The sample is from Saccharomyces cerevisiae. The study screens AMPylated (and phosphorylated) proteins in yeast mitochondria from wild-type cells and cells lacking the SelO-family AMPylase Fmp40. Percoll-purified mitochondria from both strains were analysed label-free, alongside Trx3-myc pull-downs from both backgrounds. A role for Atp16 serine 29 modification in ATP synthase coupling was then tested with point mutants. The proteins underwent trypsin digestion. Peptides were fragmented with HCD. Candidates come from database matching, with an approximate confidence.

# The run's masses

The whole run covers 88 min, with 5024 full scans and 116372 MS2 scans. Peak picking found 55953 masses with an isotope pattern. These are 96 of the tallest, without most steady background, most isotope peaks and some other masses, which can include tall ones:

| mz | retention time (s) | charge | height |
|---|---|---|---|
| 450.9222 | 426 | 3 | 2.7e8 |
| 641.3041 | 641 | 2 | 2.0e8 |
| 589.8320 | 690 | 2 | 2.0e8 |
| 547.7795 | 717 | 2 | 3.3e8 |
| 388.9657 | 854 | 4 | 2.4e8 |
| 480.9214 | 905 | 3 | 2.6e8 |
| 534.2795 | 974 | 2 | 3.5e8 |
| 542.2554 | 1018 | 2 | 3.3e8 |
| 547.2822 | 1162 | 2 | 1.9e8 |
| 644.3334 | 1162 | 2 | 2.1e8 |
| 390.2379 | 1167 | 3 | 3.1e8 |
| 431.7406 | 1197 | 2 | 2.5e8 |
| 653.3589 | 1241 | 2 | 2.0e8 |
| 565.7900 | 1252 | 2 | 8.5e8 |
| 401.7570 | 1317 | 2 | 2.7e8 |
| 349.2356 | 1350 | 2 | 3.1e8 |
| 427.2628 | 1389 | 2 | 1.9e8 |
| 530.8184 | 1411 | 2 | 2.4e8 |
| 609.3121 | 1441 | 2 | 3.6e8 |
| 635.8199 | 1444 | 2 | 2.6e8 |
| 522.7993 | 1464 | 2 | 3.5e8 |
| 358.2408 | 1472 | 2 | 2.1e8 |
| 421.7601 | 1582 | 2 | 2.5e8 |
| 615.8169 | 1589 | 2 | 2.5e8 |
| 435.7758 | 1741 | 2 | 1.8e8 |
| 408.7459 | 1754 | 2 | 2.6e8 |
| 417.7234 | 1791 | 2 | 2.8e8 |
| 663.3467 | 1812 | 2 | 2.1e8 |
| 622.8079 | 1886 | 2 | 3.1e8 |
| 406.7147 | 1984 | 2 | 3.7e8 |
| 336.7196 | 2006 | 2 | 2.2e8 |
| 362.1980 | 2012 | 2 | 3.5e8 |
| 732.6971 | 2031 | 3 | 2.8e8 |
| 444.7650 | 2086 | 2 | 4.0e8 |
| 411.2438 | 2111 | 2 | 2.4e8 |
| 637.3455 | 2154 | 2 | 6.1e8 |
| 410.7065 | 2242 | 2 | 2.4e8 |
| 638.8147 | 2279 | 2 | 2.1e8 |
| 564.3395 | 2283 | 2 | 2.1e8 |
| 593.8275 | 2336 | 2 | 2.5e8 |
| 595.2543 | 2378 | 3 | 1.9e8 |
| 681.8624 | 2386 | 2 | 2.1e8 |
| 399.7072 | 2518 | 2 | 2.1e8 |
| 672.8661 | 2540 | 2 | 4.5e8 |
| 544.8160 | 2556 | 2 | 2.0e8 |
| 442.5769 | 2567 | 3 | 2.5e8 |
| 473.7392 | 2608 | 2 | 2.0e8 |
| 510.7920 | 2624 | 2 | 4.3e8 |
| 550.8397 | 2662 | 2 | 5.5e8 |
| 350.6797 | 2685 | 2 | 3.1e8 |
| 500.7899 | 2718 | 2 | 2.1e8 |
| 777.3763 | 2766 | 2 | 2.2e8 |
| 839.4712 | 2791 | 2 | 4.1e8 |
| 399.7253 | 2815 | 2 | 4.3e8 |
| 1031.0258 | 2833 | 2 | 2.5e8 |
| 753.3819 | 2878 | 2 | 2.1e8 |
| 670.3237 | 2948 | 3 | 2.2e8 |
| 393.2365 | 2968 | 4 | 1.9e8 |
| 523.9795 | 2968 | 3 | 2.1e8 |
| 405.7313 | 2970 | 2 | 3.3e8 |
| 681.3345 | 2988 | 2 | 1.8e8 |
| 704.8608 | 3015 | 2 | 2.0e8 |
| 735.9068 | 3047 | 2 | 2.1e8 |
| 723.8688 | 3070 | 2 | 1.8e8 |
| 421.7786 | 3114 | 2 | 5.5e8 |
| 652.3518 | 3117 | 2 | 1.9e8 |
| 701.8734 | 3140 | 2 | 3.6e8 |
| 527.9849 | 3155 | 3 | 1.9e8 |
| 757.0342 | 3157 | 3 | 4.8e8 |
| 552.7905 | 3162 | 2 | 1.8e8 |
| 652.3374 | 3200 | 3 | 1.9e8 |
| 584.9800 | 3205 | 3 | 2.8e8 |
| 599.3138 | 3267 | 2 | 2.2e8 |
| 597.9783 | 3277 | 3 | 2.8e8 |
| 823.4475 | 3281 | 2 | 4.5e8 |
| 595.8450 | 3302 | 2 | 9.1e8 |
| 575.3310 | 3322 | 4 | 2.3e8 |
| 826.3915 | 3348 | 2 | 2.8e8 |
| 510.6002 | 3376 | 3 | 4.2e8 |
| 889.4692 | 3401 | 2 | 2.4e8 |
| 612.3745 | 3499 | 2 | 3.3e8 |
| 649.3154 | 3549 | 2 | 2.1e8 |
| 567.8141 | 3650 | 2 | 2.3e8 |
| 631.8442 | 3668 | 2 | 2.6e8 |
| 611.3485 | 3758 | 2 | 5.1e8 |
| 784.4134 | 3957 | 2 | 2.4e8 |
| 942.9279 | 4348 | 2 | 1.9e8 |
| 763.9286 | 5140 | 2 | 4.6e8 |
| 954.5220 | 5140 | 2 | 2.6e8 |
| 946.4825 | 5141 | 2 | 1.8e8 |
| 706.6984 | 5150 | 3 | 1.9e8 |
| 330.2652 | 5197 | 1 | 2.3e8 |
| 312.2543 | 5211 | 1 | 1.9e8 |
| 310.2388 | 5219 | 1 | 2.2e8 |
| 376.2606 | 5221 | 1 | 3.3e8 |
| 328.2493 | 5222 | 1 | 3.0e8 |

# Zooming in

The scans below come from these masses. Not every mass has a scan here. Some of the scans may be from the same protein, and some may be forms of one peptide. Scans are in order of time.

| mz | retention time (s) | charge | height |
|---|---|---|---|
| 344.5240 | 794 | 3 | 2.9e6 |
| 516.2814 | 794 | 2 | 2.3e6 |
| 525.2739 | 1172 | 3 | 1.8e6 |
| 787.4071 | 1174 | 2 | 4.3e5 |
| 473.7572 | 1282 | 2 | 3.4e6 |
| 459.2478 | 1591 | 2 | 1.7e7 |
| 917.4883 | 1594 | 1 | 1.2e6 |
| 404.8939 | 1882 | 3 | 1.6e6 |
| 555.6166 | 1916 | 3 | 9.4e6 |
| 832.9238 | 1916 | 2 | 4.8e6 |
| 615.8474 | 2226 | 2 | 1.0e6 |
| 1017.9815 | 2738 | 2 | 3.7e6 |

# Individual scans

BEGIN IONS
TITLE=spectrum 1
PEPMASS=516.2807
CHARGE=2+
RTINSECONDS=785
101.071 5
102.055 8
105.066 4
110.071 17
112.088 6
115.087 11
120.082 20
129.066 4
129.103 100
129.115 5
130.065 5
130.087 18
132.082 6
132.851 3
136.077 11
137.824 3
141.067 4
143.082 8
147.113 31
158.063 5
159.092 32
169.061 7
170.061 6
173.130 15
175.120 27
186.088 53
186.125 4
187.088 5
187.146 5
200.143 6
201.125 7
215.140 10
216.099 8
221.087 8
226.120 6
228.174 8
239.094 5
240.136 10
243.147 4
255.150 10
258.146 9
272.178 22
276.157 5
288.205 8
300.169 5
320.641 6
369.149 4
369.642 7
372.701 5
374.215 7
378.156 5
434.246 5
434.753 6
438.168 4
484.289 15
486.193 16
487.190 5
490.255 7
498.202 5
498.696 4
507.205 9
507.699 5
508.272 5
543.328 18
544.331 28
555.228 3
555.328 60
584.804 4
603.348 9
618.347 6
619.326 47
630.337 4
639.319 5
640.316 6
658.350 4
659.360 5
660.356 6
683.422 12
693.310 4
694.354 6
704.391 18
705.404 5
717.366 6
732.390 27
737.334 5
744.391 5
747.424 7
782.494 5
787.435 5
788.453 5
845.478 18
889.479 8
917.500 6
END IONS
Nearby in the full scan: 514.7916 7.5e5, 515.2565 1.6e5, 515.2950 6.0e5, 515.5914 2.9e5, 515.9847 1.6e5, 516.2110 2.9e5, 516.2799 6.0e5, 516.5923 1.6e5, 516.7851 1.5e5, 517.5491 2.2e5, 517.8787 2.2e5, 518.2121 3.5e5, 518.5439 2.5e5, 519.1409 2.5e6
Ion assignments:
147.113 y1 +K
276.157 y2 +E
490.255 y4 +DV
618.347 y5 +K
732.390 y6 +N
845.478 y7 +L
300.169 b2 +WL
129.103 y1-H2O
130.087 y1-NH3
258.146 y2-H2O
639.319 b5-H2O
640.316 b5-NH3
272.178 a2
102.055 Imm-E
159.092 Imm-W
Top candidate: WLNKDVEK
Assignment confidence: 99%

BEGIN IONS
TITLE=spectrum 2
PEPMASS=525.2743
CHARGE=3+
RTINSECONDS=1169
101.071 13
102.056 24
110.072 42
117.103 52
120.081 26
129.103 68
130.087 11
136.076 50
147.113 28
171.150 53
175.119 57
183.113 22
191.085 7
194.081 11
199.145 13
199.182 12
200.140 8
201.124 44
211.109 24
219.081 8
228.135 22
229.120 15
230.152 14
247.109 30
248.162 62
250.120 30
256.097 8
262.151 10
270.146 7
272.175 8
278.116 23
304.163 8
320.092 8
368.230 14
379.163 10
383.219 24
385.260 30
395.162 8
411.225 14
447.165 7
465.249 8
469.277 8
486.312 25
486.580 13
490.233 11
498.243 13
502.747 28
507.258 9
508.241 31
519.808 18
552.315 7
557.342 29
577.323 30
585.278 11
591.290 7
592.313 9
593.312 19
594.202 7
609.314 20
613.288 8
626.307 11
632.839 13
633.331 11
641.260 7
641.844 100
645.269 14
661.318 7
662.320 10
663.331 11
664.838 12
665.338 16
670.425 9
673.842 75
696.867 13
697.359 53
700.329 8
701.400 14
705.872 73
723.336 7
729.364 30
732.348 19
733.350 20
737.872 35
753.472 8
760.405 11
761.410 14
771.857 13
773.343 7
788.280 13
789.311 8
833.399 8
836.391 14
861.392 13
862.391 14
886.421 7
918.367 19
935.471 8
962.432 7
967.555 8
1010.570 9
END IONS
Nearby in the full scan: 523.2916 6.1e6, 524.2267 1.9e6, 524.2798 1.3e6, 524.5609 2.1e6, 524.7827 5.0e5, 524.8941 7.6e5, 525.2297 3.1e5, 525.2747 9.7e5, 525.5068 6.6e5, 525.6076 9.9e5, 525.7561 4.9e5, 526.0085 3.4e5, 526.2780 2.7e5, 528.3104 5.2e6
Ion assignments:
175.119 y1 +R
385.260 y3 +PI
557.342 y5 +AT
670.425 y6 +I
609.314 y10(2+)
673.842 y11(2+) +E
737.872 y12(2+) +Q
228.135 b2 +VQ
368.230 y3-NH3
469.277 y4-NH3
465.249 y8-NH3(2+)
577.323 y10-CH4SO(2+)
641.844 y11-CH4SO(2+)
664.838 y11-H2O(2+)
705.872 y12-CH4SO(2+)
729.364 y12-NH3(2+)
211.109 b2-NH3
200.140 a2
270.146 internal ATP
101.071 Imm-Q
102.056 Imm-E
665.338 y11-H2O(2+) 13C
Top candidate: VQEDREM[Oxidation]IATPIR
Assignment confidence: 99%
Another precursor seems to contribute: QYGDM[Oxidation]VEAYDHAR/3 at m/z 524.23, with y3 383.219, y4 498.243, y6 732.348, y7 861.392

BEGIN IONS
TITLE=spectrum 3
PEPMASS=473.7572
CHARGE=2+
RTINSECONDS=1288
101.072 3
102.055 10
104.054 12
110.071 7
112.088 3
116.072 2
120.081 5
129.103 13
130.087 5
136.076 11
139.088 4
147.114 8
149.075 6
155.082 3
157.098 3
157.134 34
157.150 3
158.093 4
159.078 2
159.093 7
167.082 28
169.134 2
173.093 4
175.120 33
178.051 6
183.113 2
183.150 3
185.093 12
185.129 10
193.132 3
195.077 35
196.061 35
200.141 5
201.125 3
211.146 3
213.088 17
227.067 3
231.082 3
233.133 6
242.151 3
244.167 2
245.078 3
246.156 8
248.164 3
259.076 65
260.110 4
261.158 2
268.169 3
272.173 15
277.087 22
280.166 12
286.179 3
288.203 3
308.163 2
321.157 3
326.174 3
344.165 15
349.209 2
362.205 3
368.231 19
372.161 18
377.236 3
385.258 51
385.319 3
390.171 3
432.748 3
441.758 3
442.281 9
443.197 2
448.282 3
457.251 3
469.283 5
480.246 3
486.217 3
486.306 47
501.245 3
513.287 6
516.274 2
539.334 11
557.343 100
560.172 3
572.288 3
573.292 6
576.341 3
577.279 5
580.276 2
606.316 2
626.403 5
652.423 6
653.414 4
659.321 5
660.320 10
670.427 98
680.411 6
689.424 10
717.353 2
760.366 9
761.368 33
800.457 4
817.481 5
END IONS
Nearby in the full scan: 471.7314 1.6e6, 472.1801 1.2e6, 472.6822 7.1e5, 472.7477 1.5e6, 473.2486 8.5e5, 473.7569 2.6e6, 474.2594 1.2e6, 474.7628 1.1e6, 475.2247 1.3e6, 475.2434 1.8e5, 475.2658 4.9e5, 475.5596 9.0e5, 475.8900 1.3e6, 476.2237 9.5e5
Against scan 2, this peptide measures about 627.30 Da lighter. Shared peaks include scan 2's y1, y3, y5 and y6.
Ion assignments:
175.120 y1 +R
288.203 y2 +I
385.258 y3 +P
486.306 y4 +T
557.343 y5 +A
670.427 y6 +I
277.087 b2 +EM[Oxidation]
390.171 b3 +I
158.093 y1-NH3
368.231 y3-NH3
469.283 y4-NH3
539.334 y5-H2O
652.423 y6-H2O
213.088 b2-CH4SO
259.076 b2-H2O
326.174 b3-CH4SO
372.161 b3-H2O
443.197 b4-H2O
102.055 a1
441.758 precursor-CH4SO(2+)
155.082 internal AT-H2O
157.134 internal IA-CO
173.093 internal AT
183.150 internal PI-CO
185.129 internal IA
211.146 internal PI
268.169 internal IAT-H2O
286.179 internal IAT
104.054 Imm-M
112.088 Imm-R-NH3
Top candidate: EM[Oxidation]IATPIR
Assignment confidence: 99%

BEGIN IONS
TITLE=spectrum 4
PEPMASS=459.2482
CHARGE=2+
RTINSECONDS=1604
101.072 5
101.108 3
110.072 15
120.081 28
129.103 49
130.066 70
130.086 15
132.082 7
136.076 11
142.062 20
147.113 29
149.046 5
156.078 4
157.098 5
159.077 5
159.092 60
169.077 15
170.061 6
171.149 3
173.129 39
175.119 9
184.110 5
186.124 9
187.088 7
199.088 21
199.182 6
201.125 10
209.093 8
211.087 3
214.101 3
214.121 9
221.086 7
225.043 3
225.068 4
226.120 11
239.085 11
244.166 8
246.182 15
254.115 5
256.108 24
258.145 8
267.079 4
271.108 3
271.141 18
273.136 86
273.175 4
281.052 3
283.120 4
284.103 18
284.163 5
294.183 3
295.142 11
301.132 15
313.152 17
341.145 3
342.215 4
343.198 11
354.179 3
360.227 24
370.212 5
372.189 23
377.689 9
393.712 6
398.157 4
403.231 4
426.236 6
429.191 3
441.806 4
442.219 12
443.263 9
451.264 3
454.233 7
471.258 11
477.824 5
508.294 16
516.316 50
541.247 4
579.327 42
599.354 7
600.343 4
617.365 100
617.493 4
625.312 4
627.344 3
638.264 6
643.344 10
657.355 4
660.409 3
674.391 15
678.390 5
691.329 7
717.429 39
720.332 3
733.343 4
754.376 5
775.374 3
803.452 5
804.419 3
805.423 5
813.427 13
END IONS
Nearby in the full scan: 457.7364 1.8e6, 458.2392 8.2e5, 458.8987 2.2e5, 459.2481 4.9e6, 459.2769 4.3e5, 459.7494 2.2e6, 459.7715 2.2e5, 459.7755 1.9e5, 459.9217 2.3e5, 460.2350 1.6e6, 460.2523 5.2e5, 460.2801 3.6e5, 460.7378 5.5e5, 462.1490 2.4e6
Ion assignments:
147.113 y1 +K
246.182 y2 +V
360.227 y3 +N
516.316 y5 +GV
617.365 y6 +T
803.452 y7 +W
301.132 b2 +NW
129.103 y1-H2O
130.086 y1-NH3
342.215 y3-H2O
343.198 y3-NH3
599.354 y6-H2O
600.343 y6-NH3
393.712 y7-NH3(2+)
283.120 b2-H2O
284.103 b2-NH3
541.247 b5-NH3
273.136 a2
258.145 internal TGV
271.141 internal GVN
370.212 internal GVNV
372.189 internal TGVN
101.108 Imm-K
159.092 Imm-W
Top candidate: NWTGVNVK
Assignment confidence: 99%

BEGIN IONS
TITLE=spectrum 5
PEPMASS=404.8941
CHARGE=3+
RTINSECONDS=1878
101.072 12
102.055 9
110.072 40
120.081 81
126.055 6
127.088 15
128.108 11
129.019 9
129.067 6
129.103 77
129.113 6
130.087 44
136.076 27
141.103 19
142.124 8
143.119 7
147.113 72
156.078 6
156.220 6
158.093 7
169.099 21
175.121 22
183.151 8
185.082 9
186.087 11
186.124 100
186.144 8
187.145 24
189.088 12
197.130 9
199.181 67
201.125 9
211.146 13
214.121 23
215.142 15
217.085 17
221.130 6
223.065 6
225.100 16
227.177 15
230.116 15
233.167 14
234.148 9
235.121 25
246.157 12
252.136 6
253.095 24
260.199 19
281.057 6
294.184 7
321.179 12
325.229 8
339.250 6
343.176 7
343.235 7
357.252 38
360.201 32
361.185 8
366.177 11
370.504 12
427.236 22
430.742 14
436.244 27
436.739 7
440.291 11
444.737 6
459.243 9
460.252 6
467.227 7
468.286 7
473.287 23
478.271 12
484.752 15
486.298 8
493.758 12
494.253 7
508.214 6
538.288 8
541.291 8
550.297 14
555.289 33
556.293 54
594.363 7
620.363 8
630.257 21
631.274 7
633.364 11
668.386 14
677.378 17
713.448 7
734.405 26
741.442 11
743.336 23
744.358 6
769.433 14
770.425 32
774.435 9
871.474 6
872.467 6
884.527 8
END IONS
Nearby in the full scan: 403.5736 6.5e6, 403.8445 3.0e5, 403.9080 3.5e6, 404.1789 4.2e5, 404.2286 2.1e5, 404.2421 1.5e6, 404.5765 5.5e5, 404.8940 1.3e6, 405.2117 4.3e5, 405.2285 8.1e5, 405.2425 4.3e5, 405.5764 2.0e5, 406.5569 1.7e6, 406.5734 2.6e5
Ion assignments:
147.113 y1 +K
260.199 y2 +L
357.252 y3 +P
486.298 y4 +E
633.364 y5 +F
734.405 y6 +T
871.474 y7 +H
436.244 y7(2+)
493.758 y8(2+) +D
550.297 y9(2+) +I
227.177 b2 +II
129.103 y1-H2O
130.087 y1-NH3
468.286 y4-H2O
427.236 y7-H2O(2+)
484.752 y8-H2O(2+)
541.291 y9-H2O(2+)
199.181 a2
366.177 internal IDH
467.227 internal IDHT
102.055 Imm-E
110.072 Imm-H
120.081 Imm-F
Top candidate: IIDHTFEPLK
Assignment confidence: 99%
Another precursor seems to contribute: TKLPPGFINAR/3 at m/z 405.24, with y1 175.121, y2 246.157, b3 343.235, y3 360.201, b4 440.291, y4 473.287, b6 594.363, y6 677.378, y7 774.435

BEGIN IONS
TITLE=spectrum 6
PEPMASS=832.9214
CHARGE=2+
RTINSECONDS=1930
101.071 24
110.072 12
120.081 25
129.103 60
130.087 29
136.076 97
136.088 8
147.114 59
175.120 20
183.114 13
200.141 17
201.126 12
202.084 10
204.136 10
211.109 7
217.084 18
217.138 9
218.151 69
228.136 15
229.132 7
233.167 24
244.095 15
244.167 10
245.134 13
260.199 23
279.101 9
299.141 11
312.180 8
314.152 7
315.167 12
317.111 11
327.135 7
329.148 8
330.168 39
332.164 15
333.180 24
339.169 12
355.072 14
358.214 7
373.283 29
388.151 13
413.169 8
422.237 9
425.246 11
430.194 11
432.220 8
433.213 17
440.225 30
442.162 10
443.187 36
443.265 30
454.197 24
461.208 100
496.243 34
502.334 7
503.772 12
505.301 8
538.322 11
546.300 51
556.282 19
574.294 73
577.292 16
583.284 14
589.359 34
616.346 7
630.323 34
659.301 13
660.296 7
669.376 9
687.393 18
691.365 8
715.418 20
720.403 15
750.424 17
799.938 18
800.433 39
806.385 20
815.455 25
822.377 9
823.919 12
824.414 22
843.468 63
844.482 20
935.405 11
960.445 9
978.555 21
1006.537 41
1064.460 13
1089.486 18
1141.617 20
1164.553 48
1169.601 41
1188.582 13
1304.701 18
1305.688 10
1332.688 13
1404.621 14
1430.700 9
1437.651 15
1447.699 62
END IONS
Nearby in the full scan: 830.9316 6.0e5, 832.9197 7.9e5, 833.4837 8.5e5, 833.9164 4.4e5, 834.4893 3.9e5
Ion assignments:
147.114 y1 +K
218.151 y2 +A
333.180 y3 +D
496.243 y4 +Y
659.301 y5 +Y
822.377 y6 +Y
616.346 b6
715.418 b7 +V
358.214 b7(2+)
843.468 b8 +Q
422.237 b8(2+)
1006.537 b9 +Y
503.772 b9(2+)
1169.601 b10 +Y
1332.688 b11 +Y
1447.699 b12 +D
129.103 y1-H2O
130.087 y1-NH3
200.141 y2-H2O
201.126 y2-NH3
315.167 y3-H2O
823.919 precursor-H2O(2+)
824.414 precursor-NH3(2+)
442.162 internal YYD
101.071 Imm-Q
136.076 Imm-Y
Top candidate: RLSTASVQYYYDAK
Assignment confidence: 99%

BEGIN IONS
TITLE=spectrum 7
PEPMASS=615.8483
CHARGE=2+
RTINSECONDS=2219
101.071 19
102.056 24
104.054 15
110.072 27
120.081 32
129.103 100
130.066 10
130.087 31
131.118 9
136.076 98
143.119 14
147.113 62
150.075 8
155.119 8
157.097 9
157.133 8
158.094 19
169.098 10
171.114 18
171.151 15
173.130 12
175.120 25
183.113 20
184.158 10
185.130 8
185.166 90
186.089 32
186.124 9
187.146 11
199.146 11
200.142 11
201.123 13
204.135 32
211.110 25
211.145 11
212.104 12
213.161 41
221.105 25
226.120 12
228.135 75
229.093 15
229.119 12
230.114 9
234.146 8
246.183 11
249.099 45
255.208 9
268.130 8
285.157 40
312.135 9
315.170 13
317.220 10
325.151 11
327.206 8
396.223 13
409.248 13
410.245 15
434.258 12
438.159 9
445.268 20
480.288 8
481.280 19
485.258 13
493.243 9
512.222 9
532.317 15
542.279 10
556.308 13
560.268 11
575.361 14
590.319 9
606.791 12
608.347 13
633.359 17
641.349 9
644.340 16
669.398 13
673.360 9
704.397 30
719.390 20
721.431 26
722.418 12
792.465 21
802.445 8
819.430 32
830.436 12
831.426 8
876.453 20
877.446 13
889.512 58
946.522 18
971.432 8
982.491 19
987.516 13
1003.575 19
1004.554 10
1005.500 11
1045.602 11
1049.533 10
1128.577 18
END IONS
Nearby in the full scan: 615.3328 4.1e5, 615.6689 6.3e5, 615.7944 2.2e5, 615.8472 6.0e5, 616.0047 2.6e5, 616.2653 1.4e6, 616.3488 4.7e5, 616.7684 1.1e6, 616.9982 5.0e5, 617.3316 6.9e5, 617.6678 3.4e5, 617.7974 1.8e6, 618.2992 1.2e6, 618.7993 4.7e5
Ion assignments:
147.113 y1 +K
246.183 y2 +V
409.248 y3 +Y
480.288 y4 +A
608.347 y5 +Q
721.431 y6 +I
792.465 y7 +A
889.512 y8 +P
445.268 y8(2+)
1003.575 y9 +N
228.135 b2 +LN
129.103 y1-H2O
130.087 y1-NH3
704.397 y6-NH3
211.110 b2-NH3
325.151 b3-NH3
493.243 b5-NH3
200.142 a2
410.245 internal PAIQ
481.280 internal PAIQA
101.071 Imm-Q
136.076 Imm-Y
Top candidate: LNNPAIQAYVK
Assignment confidence: 99%

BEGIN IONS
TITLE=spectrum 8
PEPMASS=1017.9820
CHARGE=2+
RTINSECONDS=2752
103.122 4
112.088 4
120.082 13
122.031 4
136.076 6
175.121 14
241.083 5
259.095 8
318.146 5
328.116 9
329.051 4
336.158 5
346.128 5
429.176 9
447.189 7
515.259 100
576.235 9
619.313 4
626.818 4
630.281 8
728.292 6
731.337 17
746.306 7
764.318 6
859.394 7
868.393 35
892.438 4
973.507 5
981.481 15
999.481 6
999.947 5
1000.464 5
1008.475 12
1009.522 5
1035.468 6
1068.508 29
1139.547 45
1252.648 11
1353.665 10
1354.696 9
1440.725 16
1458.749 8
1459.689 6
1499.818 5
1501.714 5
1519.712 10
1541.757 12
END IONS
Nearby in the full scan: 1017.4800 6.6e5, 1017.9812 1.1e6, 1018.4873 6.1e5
Ion assignments:
175.121 y1 +R
515.259 y4 +PNE
630.281 y5 +D
731.337 y6 +T
868.393 y7 +H
981.481 y8 +L
1068.508 y9 +S
1139.547 y10 +A
1252.648 y11 +I
626.818 y11(2+)
1353.665 y12 +T
1440.725 y13 +S
1541.757 y14 +T
259.095 b2 +EE
346.128 b3 +S
1519.712 b14
241.083 b2-H2O
328.116 b3-H2O
576.235 b5-H2O
764.318 b7-H2O
1035.468 b10-H2O
1501.714 b14-H2O
1008.475 precursor-H2O(2+)
318.146 internal SFT-H2O
336.158 internal SFT
112.088 Imm-R-NH3
120.082 Imm-F
Top candidate: EESFTSTIASLHTDPNER with an M+1 precursor
Assignment confidence: 99%

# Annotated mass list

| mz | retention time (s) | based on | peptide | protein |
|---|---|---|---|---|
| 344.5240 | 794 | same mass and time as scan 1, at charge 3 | WLNKDVEK | MIC26 |
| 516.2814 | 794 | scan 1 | WLNKDVEK | MIC26 |
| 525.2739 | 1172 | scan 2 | VQEDREM[Oxidation]IATPIR | YMR31 |
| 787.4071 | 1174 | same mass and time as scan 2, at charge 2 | VQEDREM[Oxidation]IATPIR | YMR31 |
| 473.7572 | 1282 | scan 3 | EM[Oxidation]IATPIR | YMR31 |
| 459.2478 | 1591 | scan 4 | NWTGVNVK | MIC26 |
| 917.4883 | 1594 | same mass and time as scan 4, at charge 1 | NWTGVNVK | MIC26 |
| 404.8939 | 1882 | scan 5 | IIDHTFEPLK | RRG7 |
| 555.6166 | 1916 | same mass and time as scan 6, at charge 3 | RLSTASVQYYYDAK | MIC26 |
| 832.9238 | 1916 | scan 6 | RLSTASVQYYYDAK | MIC26 |
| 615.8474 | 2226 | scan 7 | LNNPAIQAYVK | RRG7 |
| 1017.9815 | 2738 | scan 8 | EESFTSTIASLHTDPNER with an M+1 precursor | MIC26 |

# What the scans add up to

- Scans 1, 4, 6 and 8: 4 peptides of MICOS subunit MIC26 (MIC26, P50087). These scans cover residues 102-119, 197-210, 212-219 and 226-233 of its 233 residues.
- Scans 2 and 3: 2 peptides of Isoform 2 of Alpha-ketoglutarate dehydrogenase subunit 4, mitochondrial (YMR31, P19955-2). These scans cover residues 25-37 of its 153 residues.
- Scans 5 and 7: 2 peptides of Required for respiratory growth protein 7, mitochondrial (RRG7, Q08774). These scans cover residues 11-21 and 111-120 of its 242 residues.